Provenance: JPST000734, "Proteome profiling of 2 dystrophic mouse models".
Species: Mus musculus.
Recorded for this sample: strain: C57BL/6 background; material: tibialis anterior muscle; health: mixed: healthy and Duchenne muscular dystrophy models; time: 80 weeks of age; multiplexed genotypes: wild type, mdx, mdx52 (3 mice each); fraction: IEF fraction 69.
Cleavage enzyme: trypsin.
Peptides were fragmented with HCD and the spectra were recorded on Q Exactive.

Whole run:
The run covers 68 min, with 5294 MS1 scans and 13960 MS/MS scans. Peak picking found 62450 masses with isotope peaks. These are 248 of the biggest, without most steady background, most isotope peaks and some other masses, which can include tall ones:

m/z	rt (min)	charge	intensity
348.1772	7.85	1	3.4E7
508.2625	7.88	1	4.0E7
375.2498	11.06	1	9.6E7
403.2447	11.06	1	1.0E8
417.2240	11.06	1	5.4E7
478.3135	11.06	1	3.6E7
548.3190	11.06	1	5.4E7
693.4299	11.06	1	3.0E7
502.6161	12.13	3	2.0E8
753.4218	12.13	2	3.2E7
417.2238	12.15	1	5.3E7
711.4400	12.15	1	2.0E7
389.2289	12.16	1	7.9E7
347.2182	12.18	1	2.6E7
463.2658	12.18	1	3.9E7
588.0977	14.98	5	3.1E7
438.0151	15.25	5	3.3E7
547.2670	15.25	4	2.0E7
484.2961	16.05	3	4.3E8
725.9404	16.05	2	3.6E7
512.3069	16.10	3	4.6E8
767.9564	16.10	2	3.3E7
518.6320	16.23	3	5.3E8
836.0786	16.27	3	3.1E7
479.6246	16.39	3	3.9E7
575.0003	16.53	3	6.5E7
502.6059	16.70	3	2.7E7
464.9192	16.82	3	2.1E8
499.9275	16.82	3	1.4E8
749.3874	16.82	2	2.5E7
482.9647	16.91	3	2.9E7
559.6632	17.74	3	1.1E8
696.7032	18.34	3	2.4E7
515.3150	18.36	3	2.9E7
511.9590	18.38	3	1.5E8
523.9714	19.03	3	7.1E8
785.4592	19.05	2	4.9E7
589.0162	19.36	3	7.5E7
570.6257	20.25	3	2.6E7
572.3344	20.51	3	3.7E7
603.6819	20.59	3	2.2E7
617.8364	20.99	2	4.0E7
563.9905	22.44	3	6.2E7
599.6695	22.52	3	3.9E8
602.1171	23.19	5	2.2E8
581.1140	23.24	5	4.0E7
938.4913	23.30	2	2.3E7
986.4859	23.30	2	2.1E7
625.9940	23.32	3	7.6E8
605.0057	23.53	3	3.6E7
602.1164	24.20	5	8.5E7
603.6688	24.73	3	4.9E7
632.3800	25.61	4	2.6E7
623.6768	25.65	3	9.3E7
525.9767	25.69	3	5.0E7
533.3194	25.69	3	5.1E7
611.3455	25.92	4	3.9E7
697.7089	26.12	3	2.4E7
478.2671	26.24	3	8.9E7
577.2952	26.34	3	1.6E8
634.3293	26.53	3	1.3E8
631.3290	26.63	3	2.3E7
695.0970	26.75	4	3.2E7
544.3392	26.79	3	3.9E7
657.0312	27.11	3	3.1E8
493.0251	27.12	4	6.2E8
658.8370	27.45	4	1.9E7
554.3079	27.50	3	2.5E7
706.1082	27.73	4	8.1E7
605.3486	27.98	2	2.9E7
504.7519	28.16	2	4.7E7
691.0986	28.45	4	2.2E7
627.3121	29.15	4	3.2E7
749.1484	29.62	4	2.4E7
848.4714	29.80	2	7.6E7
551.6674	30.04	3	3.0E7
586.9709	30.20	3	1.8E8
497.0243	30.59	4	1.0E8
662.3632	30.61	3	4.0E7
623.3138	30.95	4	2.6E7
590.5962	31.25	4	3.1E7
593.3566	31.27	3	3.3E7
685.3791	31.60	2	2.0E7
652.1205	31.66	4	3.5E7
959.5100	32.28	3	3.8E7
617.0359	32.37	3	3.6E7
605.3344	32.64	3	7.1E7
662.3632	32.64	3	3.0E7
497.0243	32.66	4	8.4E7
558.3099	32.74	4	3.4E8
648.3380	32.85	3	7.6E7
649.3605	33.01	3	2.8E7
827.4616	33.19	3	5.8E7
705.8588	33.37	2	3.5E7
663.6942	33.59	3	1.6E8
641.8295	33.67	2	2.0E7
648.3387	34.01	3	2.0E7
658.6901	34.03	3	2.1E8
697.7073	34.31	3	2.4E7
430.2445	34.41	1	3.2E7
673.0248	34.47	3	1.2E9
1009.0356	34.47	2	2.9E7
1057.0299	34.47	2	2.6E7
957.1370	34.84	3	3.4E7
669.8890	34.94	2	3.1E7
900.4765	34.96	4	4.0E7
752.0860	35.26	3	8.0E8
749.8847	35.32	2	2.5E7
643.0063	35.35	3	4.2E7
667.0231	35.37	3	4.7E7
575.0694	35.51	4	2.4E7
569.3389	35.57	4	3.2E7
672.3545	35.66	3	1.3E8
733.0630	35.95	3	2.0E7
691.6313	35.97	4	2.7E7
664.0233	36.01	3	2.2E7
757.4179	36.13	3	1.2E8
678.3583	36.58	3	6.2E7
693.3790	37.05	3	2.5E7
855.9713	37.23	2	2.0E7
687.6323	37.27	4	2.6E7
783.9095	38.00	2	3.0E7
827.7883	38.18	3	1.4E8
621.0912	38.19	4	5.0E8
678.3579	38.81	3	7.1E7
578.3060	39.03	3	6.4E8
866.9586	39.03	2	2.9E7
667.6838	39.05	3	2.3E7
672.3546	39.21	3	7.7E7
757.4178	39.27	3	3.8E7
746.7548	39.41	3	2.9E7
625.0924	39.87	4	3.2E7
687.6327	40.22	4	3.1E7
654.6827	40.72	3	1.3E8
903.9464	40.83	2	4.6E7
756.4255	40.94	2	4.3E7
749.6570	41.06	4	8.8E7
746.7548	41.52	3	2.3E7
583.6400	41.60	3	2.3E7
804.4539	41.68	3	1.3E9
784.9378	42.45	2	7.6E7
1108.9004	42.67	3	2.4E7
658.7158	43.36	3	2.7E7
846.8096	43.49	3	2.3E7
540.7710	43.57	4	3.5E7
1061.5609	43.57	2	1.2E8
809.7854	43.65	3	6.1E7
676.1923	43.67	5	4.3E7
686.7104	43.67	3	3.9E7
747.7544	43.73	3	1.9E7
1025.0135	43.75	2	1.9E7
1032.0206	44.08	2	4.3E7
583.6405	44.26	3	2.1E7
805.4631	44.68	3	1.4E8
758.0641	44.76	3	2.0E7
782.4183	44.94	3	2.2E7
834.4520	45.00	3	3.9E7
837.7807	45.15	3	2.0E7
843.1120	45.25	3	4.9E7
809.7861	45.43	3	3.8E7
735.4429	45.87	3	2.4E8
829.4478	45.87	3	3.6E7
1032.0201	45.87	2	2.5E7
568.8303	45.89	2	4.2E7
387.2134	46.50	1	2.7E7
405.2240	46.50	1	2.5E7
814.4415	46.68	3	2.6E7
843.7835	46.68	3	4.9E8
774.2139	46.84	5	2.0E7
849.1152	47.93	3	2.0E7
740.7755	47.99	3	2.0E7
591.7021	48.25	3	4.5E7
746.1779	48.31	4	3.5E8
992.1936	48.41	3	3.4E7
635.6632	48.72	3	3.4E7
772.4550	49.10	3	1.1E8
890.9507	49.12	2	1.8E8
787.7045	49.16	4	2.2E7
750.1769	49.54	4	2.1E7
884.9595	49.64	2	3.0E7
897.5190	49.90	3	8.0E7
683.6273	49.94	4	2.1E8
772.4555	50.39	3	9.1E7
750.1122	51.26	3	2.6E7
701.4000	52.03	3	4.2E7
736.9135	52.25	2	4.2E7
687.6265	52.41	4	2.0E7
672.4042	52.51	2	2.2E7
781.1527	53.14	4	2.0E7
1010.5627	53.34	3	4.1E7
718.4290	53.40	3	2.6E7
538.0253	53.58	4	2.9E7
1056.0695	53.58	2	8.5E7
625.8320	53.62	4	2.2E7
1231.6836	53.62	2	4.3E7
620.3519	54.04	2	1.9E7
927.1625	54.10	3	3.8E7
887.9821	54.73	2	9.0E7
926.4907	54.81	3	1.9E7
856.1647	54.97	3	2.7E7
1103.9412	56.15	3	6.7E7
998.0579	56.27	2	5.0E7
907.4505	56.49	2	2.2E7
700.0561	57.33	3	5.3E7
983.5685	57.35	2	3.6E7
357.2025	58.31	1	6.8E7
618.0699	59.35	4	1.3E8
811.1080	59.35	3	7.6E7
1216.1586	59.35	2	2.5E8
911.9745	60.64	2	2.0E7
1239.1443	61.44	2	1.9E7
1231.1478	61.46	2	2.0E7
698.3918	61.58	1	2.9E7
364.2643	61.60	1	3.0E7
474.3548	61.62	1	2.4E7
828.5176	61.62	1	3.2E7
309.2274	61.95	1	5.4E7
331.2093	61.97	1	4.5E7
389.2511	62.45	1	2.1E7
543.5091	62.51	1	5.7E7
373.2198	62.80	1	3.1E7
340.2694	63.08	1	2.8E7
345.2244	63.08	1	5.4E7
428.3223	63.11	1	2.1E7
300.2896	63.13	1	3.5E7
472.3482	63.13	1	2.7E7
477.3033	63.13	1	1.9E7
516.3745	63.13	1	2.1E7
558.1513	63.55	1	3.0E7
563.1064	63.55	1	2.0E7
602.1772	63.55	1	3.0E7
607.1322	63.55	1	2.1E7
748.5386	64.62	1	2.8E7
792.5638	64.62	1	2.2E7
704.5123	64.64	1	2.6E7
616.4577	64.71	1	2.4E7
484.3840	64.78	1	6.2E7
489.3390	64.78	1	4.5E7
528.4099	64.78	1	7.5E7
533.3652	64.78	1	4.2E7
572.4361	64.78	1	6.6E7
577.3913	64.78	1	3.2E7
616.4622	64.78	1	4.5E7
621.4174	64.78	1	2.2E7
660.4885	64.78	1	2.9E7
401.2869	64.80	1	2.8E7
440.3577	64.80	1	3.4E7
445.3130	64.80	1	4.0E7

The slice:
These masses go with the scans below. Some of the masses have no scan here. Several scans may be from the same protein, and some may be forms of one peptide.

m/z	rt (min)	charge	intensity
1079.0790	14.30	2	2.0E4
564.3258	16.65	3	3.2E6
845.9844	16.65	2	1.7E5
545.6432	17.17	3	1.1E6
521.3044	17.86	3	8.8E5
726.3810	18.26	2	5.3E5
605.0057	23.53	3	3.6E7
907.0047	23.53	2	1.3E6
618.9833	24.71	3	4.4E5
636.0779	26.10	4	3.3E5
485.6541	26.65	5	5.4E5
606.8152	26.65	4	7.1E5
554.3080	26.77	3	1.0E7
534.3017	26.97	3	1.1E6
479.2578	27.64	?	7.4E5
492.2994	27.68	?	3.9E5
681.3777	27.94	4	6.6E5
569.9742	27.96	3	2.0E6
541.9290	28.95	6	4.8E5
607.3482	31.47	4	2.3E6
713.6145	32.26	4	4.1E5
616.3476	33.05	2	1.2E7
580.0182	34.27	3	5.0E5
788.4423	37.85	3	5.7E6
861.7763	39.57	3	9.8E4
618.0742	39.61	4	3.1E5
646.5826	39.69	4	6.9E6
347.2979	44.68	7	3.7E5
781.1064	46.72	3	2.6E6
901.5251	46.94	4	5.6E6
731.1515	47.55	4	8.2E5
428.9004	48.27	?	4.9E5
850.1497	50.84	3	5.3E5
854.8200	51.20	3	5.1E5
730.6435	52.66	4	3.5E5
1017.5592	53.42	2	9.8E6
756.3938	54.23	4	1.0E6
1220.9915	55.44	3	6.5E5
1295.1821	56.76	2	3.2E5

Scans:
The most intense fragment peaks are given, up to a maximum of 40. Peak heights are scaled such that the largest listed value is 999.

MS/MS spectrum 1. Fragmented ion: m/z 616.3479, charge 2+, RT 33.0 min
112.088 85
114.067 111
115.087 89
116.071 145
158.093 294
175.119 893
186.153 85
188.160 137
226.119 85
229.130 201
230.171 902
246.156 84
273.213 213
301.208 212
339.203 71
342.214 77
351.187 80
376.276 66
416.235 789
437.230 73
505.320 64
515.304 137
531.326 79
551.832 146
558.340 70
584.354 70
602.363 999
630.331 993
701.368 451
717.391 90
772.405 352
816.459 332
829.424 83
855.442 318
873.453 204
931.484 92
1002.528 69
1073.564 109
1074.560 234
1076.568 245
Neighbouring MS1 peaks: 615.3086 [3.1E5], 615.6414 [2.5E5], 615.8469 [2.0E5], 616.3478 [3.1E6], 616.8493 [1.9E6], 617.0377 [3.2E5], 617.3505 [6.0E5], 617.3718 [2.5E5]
Top hit: [TMT6plex]-ADVDAATLAR
Match confidence: 99%
Source protein: Desmin (Des, P31001)
Interpreted peaks: y6 602.363, b4 630.331, intact tag 230.171, y1 175.119, b2 416.235, b5 701.368, b6 772.405, y8 816.459, b7-H2O 855.442, y1-NH3 158.093, a1 273.213, b1 301.208, b7 873.453, y2-NH3 229.130, b3 515.304, y9 931.484, y7 717.391, R-NH3 immonium 112.088, y2 246.156, y5 531.326, y3-NH3 342.214, y6-H2O 584.354

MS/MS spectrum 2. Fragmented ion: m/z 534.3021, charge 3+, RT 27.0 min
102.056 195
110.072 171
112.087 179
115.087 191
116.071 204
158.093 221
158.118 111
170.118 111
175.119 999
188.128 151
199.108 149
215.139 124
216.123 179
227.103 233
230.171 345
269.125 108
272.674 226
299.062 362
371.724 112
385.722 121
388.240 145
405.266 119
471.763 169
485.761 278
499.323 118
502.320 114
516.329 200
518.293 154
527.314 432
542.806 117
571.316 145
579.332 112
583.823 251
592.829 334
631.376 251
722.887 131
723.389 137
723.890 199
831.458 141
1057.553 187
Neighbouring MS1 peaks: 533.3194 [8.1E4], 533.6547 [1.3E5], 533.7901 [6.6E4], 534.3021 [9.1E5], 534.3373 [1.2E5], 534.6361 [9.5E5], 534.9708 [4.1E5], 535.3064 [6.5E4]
Top hit: [TMT6plex]-TGRPEAELTLER
Match confidence: 99%
Source protein: Valine--tRNA ligase, mitochondrial (Vars2, Q3U2A8)
Interpreted peaks: y1 175.119, b3-NH3 527.314, intact tag 230.171, b9^2+ 592.829, b7^2+ 485.761, y5 631.376, b9-H2O^2+ 583.823, int. PE 227.103, b3^2+ 272.674, y1-NH3 158.093, E immonium 102.056, y9 1057.553, R-NH3 immonium 112.087, y4 518.293, int. PE-CO 199.108, b2 388.240, y7 831.458, int. LT 215.139, b5^2+ 385.722

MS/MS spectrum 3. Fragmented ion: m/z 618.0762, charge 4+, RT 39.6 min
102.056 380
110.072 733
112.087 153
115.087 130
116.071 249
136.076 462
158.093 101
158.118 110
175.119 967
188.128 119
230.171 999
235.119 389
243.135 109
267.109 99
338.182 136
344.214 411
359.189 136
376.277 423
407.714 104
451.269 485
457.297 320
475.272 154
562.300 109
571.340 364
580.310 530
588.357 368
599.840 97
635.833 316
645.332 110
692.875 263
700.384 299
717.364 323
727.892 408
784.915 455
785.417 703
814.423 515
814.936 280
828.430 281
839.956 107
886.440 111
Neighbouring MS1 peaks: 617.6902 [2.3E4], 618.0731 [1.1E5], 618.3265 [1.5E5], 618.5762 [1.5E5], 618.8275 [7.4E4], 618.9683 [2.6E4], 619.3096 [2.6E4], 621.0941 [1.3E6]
Top hit: [TMT6plex]-NLNEQ[Deamidated]GLRDIANSPHELYR
Match confidence: 95%
Source protein: Collagen alpha-2(VI) chain (Col6a2, Q02788)
Interpreted peaks: intact tag 230.171, y1 175.119, H immonium 110.072, b12^2+ M+1 785.417, y4 580.310, y6 814.423, y3 451.269, Y immonium 136.076, b12^2+ 784.915, b1 344.214, b11^2+ 727.892, int. PH 235.119, E immonium 102.056, b3 571.340, y5 717.364, b2 457.297, b9^2+ 635.833, b4 700.384, b13^2+ 828.430, R-NH3 immonium 112.087, y2 338.182, y5^2+ 359.189, b6 886.440, int. EL 243.135, y4-H2O 562.300, y6^2+ 407.714, y1-NH3 158.093, int. HE 267.109

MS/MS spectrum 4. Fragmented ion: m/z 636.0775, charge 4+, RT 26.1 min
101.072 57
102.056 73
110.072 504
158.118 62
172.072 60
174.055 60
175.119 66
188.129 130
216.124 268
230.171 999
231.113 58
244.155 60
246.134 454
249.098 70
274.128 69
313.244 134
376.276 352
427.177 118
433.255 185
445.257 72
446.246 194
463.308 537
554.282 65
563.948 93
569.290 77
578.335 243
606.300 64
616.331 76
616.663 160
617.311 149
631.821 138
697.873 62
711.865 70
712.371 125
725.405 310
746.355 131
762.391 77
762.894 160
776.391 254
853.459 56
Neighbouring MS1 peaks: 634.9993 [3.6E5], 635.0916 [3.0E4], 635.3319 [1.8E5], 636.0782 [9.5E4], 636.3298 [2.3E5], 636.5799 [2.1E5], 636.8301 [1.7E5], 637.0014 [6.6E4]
Top hit: [TMT6plex]-SENGETW[Dioxidation]K[TMT6plex]EHQFDSK[TMT6plex]
Match confidence: 85%
Source protein: Ankyrin-3 (Ank3, G5E8K5)
Interpreted peaks: intact tag 230.171, y2 463.308, H immonium 110.072, y1 376.276, y4 725.405, b9^2+ 776.391, y3 578.335, b2 446.246, b4 617.311, precursor-NH3^4+ 631.821, b5 746.355, E immonium 102.056, b8^2+ 711.865, b11^3+ 606.300, int. NG 172.072, Q immonium 101.072, y5 853.459

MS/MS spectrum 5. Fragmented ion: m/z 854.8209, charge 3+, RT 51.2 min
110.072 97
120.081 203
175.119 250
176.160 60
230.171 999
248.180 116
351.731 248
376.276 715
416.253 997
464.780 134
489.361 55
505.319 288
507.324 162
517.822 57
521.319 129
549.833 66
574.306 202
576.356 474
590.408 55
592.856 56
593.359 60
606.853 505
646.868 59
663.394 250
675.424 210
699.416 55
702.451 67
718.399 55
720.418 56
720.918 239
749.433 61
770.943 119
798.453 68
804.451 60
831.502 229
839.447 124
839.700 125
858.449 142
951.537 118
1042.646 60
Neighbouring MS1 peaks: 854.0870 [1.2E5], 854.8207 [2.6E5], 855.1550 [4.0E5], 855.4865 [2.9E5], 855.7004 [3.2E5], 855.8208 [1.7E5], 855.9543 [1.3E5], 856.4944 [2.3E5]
Top hit: no confident match

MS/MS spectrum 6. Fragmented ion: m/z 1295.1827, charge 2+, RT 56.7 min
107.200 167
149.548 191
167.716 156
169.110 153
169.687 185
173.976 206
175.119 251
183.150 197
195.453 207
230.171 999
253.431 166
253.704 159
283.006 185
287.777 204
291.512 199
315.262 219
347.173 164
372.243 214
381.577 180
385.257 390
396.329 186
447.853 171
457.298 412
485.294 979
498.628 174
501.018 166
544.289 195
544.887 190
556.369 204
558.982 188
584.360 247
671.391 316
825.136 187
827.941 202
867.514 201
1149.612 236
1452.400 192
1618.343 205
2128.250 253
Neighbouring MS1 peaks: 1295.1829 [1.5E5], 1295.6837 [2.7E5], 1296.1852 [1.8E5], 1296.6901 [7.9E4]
Top hit: unidentified

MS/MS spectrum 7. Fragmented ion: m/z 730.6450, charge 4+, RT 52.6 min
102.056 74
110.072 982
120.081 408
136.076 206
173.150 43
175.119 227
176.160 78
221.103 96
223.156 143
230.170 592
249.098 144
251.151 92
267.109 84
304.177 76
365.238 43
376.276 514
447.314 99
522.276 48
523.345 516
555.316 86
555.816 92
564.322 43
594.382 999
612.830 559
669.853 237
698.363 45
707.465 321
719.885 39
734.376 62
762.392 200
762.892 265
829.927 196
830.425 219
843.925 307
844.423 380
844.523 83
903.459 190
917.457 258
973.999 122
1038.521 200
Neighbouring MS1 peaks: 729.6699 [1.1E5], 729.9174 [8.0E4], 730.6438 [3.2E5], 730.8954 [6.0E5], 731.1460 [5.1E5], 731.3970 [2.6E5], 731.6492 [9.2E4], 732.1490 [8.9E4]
Top hit: [TMT6plex]-YETEK[TMT6plex]N[Deamidated]NGAGYFLEHLAFK[TMT6plex]
Match confidence: 75%
Also possible: [TMT6plex]-YETEK[TMT6plex]NN[Deamidated]GAGYFLEHLAFK[TMT6plex] (25%)
Source protein: Cytochrome b-c1 complex subunit 1, mitochondrial (Uqcrc1, Q9CZ13)
Interpreted peaks under the best match: y3 594.382, H immonium 110.072, intact tag 230.170, b6^2+ 612.830, y2 523.345, y1 376.276, F immonium 120.081, b11^2+ M+1 844.423, y4 707.465, b11^2+ 843.925, b10^2+ M+1 762.892, b12^2+ 917.457, b7^2+ 669.853, Y immonium 136.076, b10^2+ 762.392, b14^2+ 1038.521, int. EH-H2O 249.098, int. HL-CO 223.156, b13^2+ 973.999, int. HL 251.151, b5^2+ M+1 555.816, b5^2+ 555.316, int. EH 267.109, y5 844.523, E immonium 102.056, b2 522.276, b8^2+ 698.363, a1 365.238

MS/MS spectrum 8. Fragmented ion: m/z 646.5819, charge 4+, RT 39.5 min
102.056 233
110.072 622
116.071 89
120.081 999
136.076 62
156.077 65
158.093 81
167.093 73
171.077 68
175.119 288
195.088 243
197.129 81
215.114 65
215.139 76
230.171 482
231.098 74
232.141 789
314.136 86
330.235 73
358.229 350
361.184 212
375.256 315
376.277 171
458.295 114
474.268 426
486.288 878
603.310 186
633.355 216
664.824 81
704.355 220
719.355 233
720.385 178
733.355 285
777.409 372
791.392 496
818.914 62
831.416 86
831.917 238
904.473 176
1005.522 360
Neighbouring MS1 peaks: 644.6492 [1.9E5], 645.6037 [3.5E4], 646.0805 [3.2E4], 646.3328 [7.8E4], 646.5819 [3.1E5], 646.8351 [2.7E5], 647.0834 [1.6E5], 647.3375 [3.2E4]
Top hit: [TMT6plex]-QQFSGIDEHGHLTISTELEGR
Match confidence: 99%
Source protein: Nidogen-1 (Nid1, P10493)
Interpreted peaks: F immonium 120.081, b2 486.288, y2 232.141, H immonium 110.072, y7 791.392, intact tag 230.171, y4 474.268, b5 777.409, b7 1005.522, b1 358.229, y1 175.119, b11^2+ 733.355, int. HG 195.088, E immonium 102.056, y6 704.355, b3 633.355, y3 361.184, y5 603.310, b4 720.385, y8 904.473, a2 458.295, b13-H2O^2+ 831.416, int. LT-H2O 197.129, b10^2+ 664.824, y1-NH3 158.093, int. LT 215.139, int. TE 231.098, int. HG-CO 167.093, a1 330.235, y2-NH3 215.114

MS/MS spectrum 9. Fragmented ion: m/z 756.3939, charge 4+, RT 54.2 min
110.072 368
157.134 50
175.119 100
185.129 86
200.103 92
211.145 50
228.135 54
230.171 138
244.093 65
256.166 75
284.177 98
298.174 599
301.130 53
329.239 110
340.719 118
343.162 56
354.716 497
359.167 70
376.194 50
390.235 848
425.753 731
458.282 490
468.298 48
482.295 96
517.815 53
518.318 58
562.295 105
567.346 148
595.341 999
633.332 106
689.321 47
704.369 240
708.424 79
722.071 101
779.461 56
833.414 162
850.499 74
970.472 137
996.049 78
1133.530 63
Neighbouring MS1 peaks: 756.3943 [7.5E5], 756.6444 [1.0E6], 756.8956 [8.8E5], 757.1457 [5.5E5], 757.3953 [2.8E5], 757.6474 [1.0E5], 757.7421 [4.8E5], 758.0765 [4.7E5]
Top hit: [TMT6plex]-VEHLPLLTIEPPSDSSVELSDRSDR selected as M+2
Match confidence: 55%
Source protein: IQ motif and SEC7 domain-containing protein 1 (Iqsec1, Q8R0S2), if the peptide is right
Interpreted peaks: b3 595.341, b3^2+ 298.174, b4^2+ 354.716, b2 458.282, H immonium 110.072, a3 567.346, intact tag 230.171, b1 329.239, y1 175.119, b4 708.424, y3-H2O 359.167, int. LP 211.145

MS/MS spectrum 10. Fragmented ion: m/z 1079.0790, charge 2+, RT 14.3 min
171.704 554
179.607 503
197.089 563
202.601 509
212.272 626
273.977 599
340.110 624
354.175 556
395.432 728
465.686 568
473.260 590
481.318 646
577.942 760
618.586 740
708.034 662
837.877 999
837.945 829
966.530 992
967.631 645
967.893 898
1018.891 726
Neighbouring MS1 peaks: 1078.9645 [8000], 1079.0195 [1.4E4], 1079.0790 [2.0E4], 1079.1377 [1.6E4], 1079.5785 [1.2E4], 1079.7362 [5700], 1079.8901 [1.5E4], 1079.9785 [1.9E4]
Top hit: unknown

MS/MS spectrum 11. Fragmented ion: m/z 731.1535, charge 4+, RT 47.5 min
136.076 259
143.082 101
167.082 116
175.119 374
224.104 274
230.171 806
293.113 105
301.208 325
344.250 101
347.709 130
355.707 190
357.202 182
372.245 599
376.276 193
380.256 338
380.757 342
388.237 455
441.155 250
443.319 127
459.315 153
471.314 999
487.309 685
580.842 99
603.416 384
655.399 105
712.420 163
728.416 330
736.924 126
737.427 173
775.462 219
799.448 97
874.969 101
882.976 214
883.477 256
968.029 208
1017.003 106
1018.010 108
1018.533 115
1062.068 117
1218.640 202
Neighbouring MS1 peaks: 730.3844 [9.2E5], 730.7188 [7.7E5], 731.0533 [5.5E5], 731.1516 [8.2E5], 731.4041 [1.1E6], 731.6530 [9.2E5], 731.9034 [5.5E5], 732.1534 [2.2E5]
Top hit: no peptide assigned

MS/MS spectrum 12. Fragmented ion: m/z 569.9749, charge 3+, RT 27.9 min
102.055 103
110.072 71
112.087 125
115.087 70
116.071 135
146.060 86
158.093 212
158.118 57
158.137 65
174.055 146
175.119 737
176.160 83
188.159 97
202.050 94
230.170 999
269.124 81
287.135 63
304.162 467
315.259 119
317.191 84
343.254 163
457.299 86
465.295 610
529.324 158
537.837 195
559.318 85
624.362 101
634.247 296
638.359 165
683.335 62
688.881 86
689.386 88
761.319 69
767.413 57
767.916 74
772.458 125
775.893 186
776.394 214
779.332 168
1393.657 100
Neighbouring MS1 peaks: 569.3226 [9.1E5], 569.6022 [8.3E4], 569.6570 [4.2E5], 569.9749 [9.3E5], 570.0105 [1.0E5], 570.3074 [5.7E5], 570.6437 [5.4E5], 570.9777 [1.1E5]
Top hit: [TMT6plex]-LNK[TMT6plex]DQW[Dioxidation]EER
Match confidence: 90%
Source protein: Moesin (Msn, P26041)
Interpreted peaks: intact tag 230.170, y1 175.119, b4^2+ 465.295, y2 304.162, y4-NH3 634.247, y1-NH3 158.093, y5 779.332, b6^2+ 638.359, b1 343.254, b5^2+ 529.324, R-NH3 immonium 112.087, a1 315.259, E immonium 102.055, b2 457.299, y5-H2O 761.319, y2-NH3 287.135, y8^2+ 683.335

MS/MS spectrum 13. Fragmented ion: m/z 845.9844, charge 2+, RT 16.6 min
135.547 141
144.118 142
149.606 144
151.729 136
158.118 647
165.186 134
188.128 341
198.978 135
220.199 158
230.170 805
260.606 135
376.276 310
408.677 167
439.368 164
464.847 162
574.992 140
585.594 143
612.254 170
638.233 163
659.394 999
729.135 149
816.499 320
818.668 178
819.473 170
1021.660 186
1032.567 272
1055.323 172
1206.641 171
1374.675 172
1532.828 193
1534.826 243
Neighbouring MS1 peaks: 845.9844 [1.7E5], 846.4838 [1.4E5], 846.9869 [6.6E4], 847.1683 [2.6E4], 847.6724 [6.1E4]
Top hit: [TMT6plex]-NK[TMT6plex]DSEPGEK[TMT6plex]
Match confidence: 90%
Source protein: Swi5-dependent recombination DNA repair protein 1 homolog (Sfr1, Q8BP27)
Interpreted peaks: y4 659.394, intact tag 230.170, b3 816.499, y1 376.276, b5 1032.567

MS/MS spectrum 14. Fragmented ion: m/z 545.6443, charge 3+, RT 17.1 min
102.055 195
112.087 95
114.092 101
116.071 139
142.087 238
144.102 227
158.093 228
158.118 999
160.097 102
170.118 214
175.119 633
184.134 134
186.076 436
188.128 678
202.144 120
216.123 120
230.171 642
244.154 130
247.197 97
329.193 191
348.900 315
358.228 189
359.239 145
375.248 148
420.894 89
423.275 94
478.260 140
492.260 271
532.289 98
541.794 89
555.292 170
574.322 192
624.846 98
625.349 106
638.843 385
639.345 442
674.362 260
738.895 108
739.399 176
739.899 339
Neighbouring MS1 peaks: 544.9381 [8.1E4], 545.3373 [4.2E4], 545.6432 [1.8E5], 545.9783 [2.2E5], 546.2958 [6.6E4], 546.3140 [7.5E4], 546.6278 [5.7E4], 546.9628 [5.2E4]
Top hit: [TMT6plex]-QSSEEK[TMT6plex]EAIR
Match confidence: 90%
Source protein: LIM and calponin homology domains 1 (Limch1, A0A571BG24)
Interpreted peaks: intact tag 230.171, y1 175.119, y9^2+ 639.345, b7^2+ 638.843, b8^2+ 674.362, y1-NH3 158.093, E immonium 102.055, b6^2+ 574.322, b1 358.228, y3 359.239, b3 532.289, R-NH3 immonium 112.087, y5^2+ 423.275

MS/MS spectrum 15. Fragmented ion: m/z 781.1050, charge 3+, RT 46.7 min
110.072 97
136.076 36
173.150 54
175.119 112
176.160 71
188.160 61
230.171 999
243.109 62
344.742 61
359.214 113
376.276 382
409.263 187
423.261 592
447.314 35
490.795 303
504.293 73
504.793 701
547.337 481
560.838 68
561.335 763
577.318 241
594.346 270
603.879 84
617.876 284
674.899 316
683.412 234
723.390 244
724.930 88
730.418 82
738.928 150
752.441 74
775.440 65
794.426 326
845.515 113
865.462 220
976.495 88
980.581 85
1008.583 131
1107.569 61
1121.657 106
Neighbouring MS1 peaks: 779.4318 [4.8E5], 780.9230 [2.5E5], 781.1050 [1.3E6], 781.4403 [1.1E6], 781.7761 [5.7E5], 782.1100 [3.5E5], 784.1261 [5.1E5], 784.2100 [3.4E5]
Top hit: [TMT6plex]-EK[TMT6plex]EYLLNQAAEW[Dioxidation]K[TMT6plex]
Match confidence: 90%
Source protein: Beta-taxilin (Txlnb, Q8VBT1)
Interpreted peaks: intact tag 230.171, b5^2+ 561.335, b4^2+ 504.793, b3^2+ 423.261, y1 376.276, y4 794.426, b7^2+ 674.899, b6^2+ 617.876, y2 594.346, y3 723.390, y2-NH3 577.318, y5 865.462, b8^2+ 738.928, b4 1008.583, b1 359.214, b3 845.515, b5 1121.657, y6-NH3 976.495, a4 980.581, b8-NH3^2+ 730.418, int. NQ 243.109, y7 1107.569, Y immonium 136.076

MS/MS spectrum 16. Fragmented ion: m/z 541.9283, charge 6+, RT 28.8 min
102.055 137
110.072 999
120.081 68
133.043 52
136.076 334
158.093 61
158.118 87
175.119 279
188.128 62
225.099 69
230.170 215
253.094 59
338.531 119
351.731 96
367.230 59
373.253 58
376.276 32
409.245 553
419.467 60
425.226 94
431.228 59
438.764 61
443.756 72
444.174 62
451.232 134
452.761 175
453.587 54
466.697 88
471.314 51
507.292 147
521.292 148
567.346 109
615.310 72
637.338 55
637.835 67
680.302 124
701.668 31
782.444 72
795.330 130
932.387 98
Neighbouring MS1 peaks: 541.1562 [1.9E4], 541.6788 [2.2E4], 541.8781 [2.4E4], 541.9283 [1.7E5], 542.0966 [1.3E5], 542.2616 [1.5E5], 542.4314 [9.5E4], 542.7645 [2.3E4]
Top hit: [TMT6plex]-K[TMT6plex]DDSHYSLC[Carbamidomethyl]HGDTAGVIHDNDFER
Match confidence: 90%
Source protein: Protein phosphatase 1 regulatory subunit 3A (Ppp1r3a, Q99MR9)
Interpreted peaks: H immonium 110.072, b3^2+ 409.245, Y immonium 136.076, y1 175.119, intact tag 230.170, b4^2+ 452.761, b5^2+ 521.292, E immonium 102.055, y3 451.232, y6 795.330, y5 680.302, y7 932.387, b2^2+ 351.731, y7^2+ 466.697, b4-H2O^2+ 443.756, int. SH 225.099, F immonium 120.081, b7-H2O^2+ M+1 637.835, y1-NH3 158.093, int. HD 253.094, b7^3+ 431.228, b7-H2O^2+ 637.338, C(cam) immonium 133.043, b15^3+ 701.668

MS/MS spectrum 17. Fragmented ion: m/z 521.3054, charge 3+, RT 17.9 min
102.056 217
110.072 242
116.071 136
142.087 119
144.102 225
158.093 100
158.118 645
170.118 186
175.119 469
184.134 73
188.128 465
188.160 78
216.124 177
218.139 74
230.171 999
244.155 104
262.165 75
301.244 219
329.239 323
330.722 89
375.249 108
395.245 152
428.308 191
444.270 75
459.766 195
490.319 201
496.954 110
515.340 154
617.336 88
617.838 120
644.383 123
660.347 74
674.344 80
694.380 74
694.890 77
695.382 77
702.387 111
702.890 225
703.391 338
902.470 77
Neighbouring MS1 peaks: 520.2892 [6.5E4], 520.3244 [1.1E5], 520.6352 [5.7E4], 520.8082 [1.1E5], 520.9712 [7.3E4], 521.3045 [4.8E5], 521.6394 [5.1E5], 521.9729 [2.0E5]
Top hit: [TMT6plex]-VVSEEEK[TMT6plex]QR
Match confidence: 99%
Source protein: Coiled-coil domain-containing protein 43 (Ccdc43, Q9CR29)
Interpreted peaks: intact tag 230.171, y1 175.119, b1 329.239, a1 301.244, E immonium 102.056, y5^2+ 459.766, b2 428.308, b3 515.340, y4^2+ 395.245, b4 644.383, y8^2+ M+1 617.838, y1-NH3 158.093, y3^2+ 330.722, y8^2+ 617.336, b6 902.470

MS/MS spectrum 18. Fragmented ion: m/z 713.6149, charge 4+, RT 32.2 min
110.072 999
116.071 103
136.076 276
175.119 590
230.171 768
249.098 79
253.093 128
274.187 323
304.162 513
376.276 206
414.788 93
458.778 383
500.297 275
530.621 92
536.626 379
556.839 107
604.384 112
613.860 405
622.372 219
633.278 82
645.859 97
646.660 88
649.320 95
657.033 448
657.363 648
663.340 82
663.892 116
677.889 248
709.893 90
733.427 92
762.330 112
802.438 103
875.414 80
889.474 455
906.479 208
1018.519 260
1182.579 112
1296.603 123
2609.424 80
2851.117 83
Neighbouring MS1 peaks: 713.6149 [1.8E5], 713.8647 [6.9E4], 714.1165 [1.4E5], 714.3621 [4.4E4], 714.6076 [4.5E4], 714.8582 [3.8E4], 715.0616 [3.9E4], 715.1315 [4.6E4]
Top hit: [TMT6plex]-GK[TMT6plex]EE[Methyl]M[Oxidation]LNQHDYESASLQEVR
Match confidence: 20%
Also possible: [TMT6plex]-GK[TMT6plex]E[Methyl]EM[Oxidation]LNQHDYESASLQEVR (20%)
Source protein: Alpha-actinin-3 (Actn3, O88990), if the peptide is right
Interpreted peaks under the best match: H immonium 110.072, intact tag 230.171, y1 175.119, y8 889.474, b4^2+ 458.778, y2 274.187, Y immonium 136.076, y9 1018.519, y11 1296.603, y7 802.438, b7^2+ 645.859, b8^2+ 709.893

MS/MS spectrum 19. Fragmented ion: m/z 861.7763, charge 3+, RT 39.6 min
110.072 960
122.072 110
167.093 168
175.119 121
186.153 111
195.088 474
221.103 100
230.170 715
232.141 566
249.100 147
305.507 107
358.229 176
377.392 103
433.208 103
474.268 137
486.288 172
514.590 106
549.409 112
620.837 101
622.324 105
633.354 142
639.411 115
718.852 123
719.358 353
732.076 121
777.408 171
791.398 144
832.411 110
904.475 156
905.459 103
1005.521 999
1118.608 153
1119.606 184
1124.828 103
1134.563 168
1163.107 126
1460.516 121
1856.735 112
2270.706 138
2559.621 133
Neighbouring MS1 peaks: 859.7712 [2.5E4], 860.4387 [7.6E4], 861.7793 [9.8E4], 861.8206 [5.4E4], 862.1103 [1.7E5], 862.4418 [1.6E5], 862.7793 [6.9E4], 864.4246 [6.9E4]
Same neutral mass as scan 8, in a different charge state and at about the same time. The peaks in common include that scan's b3, b5, b7, y1, y2, y4, y7 and y8.
Top hit: [TMT6plex]-QQFSGIDEHGHLTISTELEGR
Match confidence: 99%
Source protein: Nidogen-1 (Nid1, P10493)
Interpreted peaks: b7 1005.521, H immonium 110.072, intact tag 230.170, y2 232.141, int. HG 195.088, y10 M+1 1119.606, b1 358.229, b2 486.288, b5 777.408, b8 1134.563, int. HG-CO 167.093, y8 904.475, y10 1118.608, y7 791.398, b3 633.354, y4 474.268, y1 175.119

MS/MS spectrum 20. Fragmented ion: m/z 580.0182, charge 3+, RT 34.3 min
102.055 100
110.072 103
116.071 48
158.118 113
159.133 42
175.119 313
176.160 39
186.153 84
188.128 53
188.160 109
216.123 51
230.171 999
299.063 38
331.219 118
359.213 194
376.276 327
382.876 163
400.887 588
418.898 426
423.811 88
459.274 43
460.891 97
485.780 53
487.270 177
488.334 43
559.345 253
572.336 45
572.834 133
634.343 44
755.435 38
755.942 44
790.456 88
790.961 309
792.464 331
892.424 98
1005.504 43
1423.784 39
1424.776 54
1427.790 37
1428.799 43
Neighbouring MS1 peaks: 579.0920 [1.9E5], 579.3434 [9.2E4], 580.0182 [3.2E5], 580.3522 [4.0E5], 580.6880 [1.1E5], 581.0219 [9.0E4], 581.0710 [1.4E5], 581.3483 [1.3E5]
Top hit: [TMT6plex]-EQFEELK[TMT6plex]K[TMT6plex]
Match confidence: 99%
Source protein: Rabenosyn-5 (Rbsn, Q80Y56)
Interpreted peaks: intact tag 230.171, y1 376.276, b1 359.213, b2 487.270, a1 331.219, E immonium 102.055, b5 892.424, y3^2+ 423.811, b3 634.343, y4^2+ 488.334, a2 459.274, b6 1005.504

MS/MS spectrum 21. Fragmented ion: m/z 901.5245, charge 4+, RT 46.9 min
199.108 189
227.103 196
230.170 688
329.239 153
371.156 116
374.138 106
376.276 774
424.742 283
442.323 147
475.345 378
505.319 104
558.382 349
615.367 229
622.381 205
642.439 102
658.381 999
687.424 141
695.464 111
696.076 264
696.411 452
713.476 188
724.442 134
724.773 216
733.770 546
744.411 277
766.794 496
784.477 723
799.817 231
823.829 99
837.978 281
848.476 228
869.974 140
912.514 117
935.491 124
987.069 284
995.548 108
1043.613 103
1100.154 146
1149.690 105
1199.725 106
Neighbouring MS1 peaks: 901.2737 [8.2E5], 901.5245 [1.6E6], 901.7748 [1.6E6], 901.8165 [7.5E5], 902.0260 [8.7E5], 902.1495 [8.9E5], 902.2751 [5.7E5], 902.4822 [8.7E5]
Top hit: [TMT6plex]-TANLDK[TMT6plex]EVNK[TMT6plex]GDILVVATGQPEM[Oxidation]VK[TMT6plex] selected as M+1
Match confidence: 90%
Source protein: C-1-tetrahydrofolate synthase, cytoplasmic (Mthfd1, Q922D8)
Interpreted peaks: b12^3+ 658.381, y1 376.276, y5-CH4SO 784.477, intact tag 230.170, b14^3+ 733.770, b15^3+ 766.794, b13^3+ M+1 696.411, y2 475.345, y3-CH4SO 558.382, b12^2+ 987.069, y5^2+ 424.742, b5 744.411, b13^3+ 696.076, b16^3+ 799.817, y5 848.476, y3 622.381, int. PE 227.103, int. PE-CO 199.108, b14^2+ 1100.154, y4-CH4SO 687.424, int. PEM[Oxidation] 374.138, b15^2+ 1149.690, b13^2+ 1043.613

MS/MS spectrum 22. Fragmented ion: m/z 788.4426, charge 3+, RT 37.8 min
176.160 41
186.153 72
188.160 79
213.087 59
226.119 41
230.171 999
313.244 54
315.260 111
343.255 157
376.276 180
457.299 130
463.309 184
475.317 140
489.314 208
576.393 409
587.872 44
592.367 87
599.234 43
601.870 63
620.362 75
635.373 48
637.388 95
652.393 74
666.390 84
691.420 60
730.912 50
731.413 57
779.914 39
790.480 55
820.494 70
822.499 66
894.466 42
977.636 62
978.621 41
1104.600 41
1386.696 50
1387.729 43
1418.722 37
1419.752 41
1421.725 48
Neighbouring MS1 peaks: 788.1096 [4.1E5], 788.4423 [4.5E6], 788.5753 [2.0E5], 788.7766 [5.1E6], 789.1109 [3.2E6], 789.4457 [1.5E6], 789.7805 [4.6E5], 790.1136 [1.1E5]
Top hit: [TMT6plex]-LNYK[TMT6plex]PQEEDPDLSK[TMT6plex]
Match confidence: 75%
Interpreted peaks: intact tag 230.171, y3 576.393, b4^2+ 489.314, y2 463.309, y1 376.276, b1 343.255, b2 457.299, a1 315.260, a3 592.367, b7^2+ 666.390, b3 620.362, b6^2+ 601.870, y4 691.420, int. DP 213.087, b8^2+ M+1 731.413, y10 1386.696, b8^2+ 730.912, int. NYK[TMT6plex] 635.373, int. PQEED 599.234, b11^2+ 894.466, int. PQ 226.119, b9-NH3^2+ 779.914

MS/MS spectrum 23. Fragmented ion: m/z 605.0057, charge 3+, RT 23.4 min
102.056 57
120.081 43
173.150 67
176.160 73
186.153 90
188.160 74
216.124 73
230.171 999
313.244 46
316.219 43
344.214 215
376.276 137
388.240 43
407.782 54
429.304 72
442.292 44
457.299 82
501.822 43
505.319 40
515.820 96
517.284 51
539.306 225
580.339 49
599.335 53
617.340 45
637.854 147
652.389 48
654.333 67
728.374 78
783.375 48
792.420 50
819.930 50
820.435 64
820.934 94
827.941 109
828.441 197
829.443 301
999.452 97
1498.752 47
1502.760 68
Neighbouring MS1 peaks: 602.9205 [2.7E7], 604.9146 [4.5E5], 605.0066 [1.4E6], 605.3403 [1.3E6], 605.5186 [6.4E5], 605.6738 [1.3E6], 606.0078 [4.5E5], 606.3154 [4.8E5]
Top hit: [TMT6plex]-NLK[TMT6plex]SEEDM[Dioxidation]K[TMT6plex]
Match confidence: 90%
Source protein: Myoglobin (Mb, P04247)
Interpreted peaks: intact tag 230.171, y2 539.306, b1 344.214, b7^2+ 637.854, y1 376.276, y6 999.452, b5^2+ 515.820, b2 457.299, a2 429.304, y3 654.333, E immonium 102.056, b3^2+ 407.782, precursor-NH3^3+ 599.335, b6^2+ 580.339, y4 783.375, b4-H2O^2+ 442.292, a1 316.219

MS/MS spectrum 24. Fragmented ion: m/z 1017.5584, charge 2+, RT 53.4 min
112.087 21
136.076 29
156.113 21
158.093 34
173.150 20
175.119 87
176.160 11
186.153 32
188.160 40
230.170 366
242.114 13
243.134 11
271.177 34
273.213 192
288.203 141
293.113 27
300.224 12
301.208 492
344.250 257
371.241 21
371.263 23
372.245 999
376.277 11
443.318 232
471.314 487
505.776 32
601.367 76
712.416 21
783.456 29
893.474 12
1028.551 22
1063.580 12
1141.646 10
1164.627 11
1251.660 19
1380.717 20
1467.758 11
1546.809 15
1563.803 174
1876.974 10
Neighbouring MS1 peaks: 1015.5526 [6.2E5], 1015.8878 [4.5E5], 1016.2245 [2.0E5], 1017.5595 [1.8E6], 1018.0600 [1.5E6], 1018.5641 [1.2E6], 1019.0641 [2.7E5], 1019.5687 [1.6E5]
Top hit: [TMT6plex]-AAVPSGASTGIYEALELR
Match confidence: 99%
Source protein: Beta-enolase (Eno3, P21550) (or a close relative)
Interpreted peaks: b2 372.245, b1 301.208, b3 471.314, intact tag 230.170, a2 344.250, a3 443.318, a1 273.213, y15 1563.803, y2 288.203, y1 175.119, y5 601.367, y2-NH3 271.177, y1-NH3 158.093, Y immonium 136.076, b7 783.456, int. YE 293.113, b10 1028.551, R-NH3 immonium 112.087, b6 712.416, y11 1251.660, int. PSG 242.114, y9 1063.580, y7 893.474, y10 1164.627, int. LE 243.134, b11 1141.646

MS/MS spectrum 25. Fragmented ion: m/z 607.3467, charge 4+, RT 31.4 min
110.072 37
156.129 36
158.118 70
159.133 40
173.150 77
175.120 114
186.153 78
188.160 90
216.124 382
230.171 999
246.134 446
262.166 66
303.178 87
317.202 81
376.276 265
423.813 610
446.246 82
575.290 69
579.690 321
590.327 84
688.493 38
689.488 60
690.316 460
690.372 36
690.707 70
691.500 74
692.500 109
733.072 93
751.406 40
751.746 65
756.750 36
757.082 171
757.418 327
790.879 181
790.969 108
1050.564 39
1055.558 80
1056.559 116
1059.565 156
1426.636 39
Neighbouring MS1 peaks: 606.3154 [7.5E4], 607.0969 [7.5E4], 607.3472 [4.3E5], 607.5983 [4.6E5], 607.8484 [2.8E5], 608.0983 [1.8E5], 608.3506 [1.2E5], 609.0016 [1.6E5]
Top hit: [TMT6plex]-SEEDMK[TMT6plex]GSE[Methyl]DLK[TMT6plex]K[TMT6plex]
Match confidence: 70%
Also possible: [TMT6plex]-SEEDMK[TMT6plex]GSED[Methyl]LK[TMT6plex]K[TMT6plex] (15%)
Source protein: Myoglobin (Mb, P04247)
Interpreted peaks under the best match: intact tag 230.171, y3^2+ 423.813, b4 690.316, y9^3+ 579.690, y1 376.276, b10^2+ 790.879, b2 446.246, b1 317.202, b3 575.290

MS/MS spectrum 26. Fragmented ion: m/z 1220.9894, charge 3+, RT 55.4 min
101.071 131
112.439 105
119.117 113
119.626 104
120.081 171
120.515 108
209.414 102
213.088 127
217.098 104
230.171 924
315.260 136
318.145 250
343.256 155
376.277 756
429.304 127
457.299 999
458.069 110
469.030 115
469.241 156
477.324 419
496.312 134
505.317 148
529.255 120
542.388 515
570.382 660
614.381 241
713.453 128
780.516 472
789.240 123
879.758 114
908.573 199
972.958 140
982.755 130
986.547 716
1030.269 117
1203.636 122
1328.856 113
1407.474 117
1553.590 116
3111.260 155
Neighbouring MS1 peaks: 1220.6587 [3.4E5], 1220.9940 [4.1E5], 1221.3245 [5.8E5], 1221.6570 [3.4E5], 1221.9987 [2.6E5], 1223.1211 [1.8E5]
Top hit: [TMT6plex]-INLPIQTFSALN[Deamidated]FRETSPEQRGSEVHTK[TMT6plex] selected as M+2
Match confidence: 45%
Also possible: [TMT6plex]-INLPIQTFSALNFRETSPEQRGSEVHTK[TMT6plex] selected as M+3 (25%); [TMT6plex]-INLPIQTFSALNFRETSPEQ[Deamidated]RGSEVHTK[TMT6plex] selected as M+2 (20%)
Source protein: Desmin (Des, P31001)
Interpreted peaks under the best match: b2 457.299, intact tag 230.171, y1 376.277, y7 986.547, b3 570.382, a3 542.388, b5 780.516, y2 477.324, y3 614.381, b6 908.573, F immonium 120.081, b1 343.256, a1 315.260, Q immonium 101.071, y4 713.453, a2 429.304

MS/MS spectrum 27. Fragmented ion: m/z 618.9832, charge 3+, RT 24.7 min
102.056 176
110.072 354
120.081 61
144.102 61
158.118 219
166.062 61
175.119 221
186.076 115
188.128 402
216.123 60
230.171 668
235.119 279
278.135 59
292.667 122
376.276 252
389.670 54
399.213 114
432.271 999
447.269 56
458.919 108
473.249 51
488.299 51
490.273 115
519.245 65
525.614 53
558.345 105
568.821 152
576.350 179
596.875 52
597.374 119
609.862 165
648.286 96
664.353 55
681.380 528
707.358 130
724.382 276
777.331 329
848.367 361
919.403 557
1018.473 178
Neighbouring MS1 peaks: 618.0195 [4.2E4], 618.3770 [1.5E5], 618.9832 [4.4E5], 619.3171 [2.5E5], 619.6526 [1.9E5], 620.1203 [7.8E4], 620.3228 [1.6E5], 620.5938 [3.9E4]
Top hit: unassigned

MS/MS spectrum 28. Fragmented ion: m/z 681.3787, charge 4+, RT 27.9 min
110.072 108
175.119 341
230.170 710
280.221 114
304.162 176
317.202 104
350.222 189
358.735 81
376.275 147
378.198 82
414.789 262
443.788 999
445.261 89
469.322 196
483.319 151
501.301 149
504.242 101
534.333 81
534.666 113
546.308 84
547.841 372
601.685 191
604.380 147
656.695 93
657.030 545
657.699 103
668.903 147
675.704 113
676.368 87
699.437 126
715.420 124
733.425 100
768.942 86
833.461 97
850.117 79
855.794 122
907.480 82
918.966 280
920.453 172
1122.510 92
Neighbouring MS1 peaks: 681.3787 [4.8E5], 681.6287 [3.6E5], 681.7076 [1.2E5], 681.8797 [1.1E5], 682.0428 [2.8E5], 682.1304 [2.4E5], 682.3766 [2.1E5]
Top hit: [TMT6plex]-SQTSTADSDLK[TMT6plex]EDGIPSRK[TMT6plex]
Match confidence: 99%
Source protein: MAP/microtubule affinity-regulating kinase 3 (Mark3, Q03141)
Interpreted peaks: y6^2+ 443.788, intact tag 230.170, b13^2+ 918.966, y12^3+ 601.685, y4-NH3^2+ 350.222, b7 920.453, y7^2+ 501.301, y1 376.275, y4-NH3 699.437, int. DLK[TMT6plex]E 715.420, y10^3+ M+1 534.666, b1 317.202, b9 1122.510, b2 445.261, b3 546.308, y10^3+ 534.333, y4^2+ 358.735

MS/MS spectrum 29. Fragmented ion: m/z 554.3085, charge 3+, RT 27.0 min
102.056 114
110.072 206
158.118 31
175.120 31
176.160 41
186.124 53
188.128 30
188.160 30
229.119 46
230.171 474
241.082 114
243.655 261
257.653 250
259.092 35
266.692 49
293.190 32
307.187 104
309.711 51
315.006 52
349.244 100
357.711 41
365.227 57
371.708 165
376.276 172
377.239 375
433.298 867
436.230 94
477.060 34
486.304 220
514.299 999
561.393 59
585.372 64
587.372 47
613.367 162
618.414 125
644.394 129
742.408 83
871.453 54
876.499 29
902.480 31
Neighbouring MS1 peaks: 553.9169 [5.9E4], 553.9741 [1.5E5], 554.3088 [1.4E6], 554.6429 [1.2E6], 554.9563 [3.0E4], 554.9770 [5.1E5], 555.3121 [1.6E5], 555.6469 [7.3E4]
Top hit: no peptide assigned

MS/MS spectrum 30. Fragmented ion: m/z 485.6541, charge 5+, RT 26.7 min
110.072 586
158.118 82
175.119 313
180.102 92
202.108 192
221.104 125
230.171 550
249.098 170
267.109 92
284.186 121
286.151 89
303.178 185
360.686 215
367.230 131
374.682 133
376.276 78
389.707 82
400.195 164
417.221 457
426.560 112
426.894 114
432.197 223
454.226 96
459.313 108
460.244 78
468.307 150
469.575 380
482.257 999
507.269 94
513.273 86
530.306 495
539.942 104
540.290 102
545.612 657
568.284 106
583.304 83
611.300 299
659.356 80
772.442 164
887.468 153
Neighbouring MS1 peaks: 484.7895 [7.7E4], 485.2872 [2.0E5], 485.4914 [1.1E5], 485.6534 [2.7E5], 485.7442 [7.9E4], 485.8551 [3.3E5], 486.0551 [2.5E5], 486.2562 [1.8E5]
Top hit: [TMT6plex]-HDEHN[Deamidated]GK[TMT6plex]ELDLM[Oxidation]INQR
Match confidence: 98%
Source protein: Protein phosphatase 1 regulatory subunit 3A (Ppp1r3a, Q99MR9)
Interpreted peaks: b2 482.257, b10^3+ 545.612, H immonium 110.072, intact tag 230.171, y4 530.306, y3 417.221, b8^3+ 469.575, y1 175.119, b3 611.300, b5^2+ 432.197, y2 303.178, int. EH-H2O 249.098, y3-NH3 400.195, b4^2+ 374.682, b1 367.230, b7^3+ M+1 426.894, b7^3+ 426.560, b9^3+ 507.269, int. EH 267.109, y2-NH3 286.151, b11^3+ 583.304, int. N[Deamidated]GK[TMT6plex]E 659.356

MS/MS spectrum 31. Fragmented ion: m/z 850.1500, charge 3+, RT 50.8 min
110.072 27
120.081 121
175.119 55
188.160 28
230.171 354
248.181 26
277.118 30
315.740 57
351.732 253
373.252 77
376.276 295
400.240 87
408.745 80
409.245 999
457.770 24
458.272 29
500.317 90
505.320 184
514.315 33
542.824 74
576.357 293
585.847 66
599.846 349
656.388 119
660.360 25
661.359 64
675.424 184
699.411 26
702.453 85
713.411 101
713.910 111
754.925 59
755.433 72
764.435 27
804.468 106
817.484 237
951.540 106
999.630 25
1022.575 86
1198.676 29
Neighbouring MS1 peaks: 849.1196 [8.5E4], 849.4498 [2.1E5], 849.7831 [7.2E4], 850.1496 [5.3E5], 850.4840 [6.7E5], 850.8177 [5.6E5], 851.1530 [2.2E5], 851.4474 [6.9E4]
Top hit: [TMT6plex]-K[TMT6plex]DDPIGNLNTAFEVAEK[TMT6plex]
Match confidence: 99%
Source protein: Alpha-actinin-3 (Actn3, O88990)
Interpreted peaks: b3^2+ 409.245, intact tag 230.171, b7^2+ 599.846, y1 376.276, y3 576.357, b2^2+ 351.732, b3 817.484, y2 505.320, y4 675.424, F immonium 120.081, b8^2+ 656.388, b9^2+ M+1 713.910, y6 951.540, y5 804.468, b9^2+ 713.411, b3-H2O^2+ 400.240, y7 1022.575, b2 702.453, b6^2+ 542.824, b10-H2O^2+ M+1 755.433, b10-H2O^2+ 754.925, b5^2+ 514.315, int. FE 277.118, b7 1198.676, b4^2+ 457.770

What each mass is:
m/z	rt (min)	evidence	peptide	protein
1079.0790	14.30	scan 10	unknown	-
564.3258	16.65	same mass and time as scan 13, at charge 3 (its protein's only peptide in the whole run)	[TMT6plex]-NK[TMT6plex]DSEPGEK[TMT6plex]	Sfr1 (rests on one peptide)
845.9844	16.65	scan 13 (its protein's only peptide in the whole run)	[TMT6plex]-NK[TMT6plex]DSEPGEK[TMT6plex]	Sfr1 (rests on one peptide)
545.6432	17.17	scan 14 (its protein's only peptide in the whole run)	[TMT6plex]-QSSEEK[TMT6plex]EAIR	Limch1 (rests on one peptide)
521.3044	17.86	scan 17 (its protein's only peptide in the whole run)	[TMT6plex]-VVSEEEK[TMT6plex]QR	Ccdc43 (rests on one peptide)
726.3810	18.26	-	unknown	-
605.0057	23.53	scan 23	[TMT6plex]-NLK[TMT6plex]SEEDM[Dioxidation]K[TMT6plex]	Mb
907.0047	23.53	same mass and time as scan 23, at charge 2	[TMT6plex]-NLK[TMT6plex]SEEDM[Dioxidation]K[TMT6plex]	Mb
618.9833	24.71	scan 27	unknown	-
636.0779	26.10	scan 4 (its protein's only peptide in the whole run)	[TMT6plex]-SENGETW[Dioxidation]K[TMT6plex]EHQFDSK[TMT6plex]	Ank3 (rests on one peptide)
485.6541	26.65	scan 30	[TMT6plex]-HDEHN[Deamidated]GK[TMT6plex]ELDLM[Oxidation]INQR	Ppp1r3a
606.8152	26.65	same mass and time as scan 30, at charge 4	[TMT6plex]-HDEHN[Deamidated]GK[TMT6plex]ELDLM[Oxidation]INQR	Ppp1r3a
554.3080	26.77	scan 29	unknown	-
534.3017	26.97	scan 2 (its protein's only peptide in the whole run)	[TMT6plex]-TGRPEAELTLER	Vars2 (rests on one peptide)
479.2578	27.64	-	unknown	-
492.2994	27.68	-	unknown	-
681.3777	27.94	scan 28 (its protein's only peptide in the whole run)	[TMT6plex]-SQTSTADSDLK[TMT6plex]EDGIPSRK[TMT6plex]	Mark3 (rests on one peptide)
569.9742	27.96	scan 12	[TMT6plex]-LNK[TMT6plex]DQW[Dioxidation]EER	Msn
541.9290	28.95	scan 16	[TMT6plex]-K[TMT6plex]DDSHYSLC[Carbamidomethyl]HGDTAGVIHDNDFER	Ppp1r3a
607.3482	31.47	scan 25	[TMT6plex]-SEEDMK[TMT6plex]GSE[Methyl]DLK[TMT6plex]K[TMT6plex] (site uncertain)	Mb
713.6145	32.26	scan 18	[TMT6plex]-GK[TMT6plex]EE[Methyl]M[Oxidation]LNQHDYESASLQEVR (only a guess)	Actn3, if the peptide is right
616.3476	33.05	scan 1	[TMT6plex]-ADVDAATLAR	Des
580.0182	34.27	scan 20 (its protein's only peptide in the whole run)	[TMT6plex]-EQFEELK[TMT6plex]K[TMT6plex]	Rbsn (rests on one peptide)
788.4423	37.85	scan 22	[TMT6plex]-LNYK[TMT6plex]PQEEDPDLSK[TMT6plex] (uncertain)	-
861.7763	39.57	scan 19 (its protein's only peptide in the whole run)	[TMT6plex]-QQFSGIDEHGHLTISTELEGR	Nid1 (rests on one peptide)
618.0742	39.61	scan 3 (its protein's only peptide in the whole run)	[TMT6plex]-NLNEQ[Deamidated]GLRDIANSPHELYR	Col6a2 (rests on one peptide)
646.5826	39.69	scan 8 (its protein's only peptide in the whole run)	[TMT6plex]-QQFSGIDEHGHLTISTELEGR	Nid1 (rests on one peptide)
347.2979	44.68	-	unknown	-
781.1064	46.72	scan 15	[TMT6plex]-EK[TMT6plex]EYLLNQAAEW[Dioxidation]K[TMT6plex]	Txlnb
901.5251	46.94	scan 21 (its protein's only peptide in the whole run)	[TMT6plex]-TANLDK[TMT6plex]EVNK[TMT6plex]GDILVVATGQPEM[Oxidation]VK[TMT6plex] selected as M+1	Mthfd1 (rests on one peptide)
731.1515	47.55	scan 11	unknown	-
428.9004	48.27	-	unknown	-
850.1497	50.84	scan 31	[TMT6plex]-K[TMT6plex]DDPIGNLNTAFEVAEK[TMT6plex]	Actn3
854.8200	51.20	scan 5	unknown	-
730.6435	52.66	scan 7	[TMT6plex]-YETEK[TMT6plex]N[Deamidated]NGAGYFLEHLAFK[TMT6plex] (site uncertain)	Uqcrc1
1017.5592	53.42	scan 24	[TMT6plex]-AAVPSGASTGIYEALELR	Eno3 (or a close relative)
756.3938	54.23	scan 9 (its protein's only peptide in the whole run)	[TMT6plex]-VEHLPLLTIEPPSDSSVELSDRSDR selected as M+2 (uncertain)	Iqsec1, if the peptide is right (rests on one peptide)
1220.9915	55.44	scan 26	[TMT6plex]-INLPIQTFSALN[Deamidated]FRETSPEQRGSEVHTK[TMT6plex] selected as M+2 (uncertain)	Des
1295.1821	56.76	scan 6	unknown	-

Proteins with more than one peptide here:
- Scans 1 and 26: 2 peptides of Desmin (Des, P31001). These scans cover residues 212-221 and 415-442 of its 469 residues.
- Scans 16 and 30: 2 peptides of Protein phosphatase 1 regulatory subunit 3A (Ppp1r3a, Q99MR9). These scans cover residues 313-328 and 757-780 of its 1089 residues.
- Scans 23 and 25: 2 peptides of Myoglobin (Mb, P04247). These scans cover residues 49-64 of its 154 residues.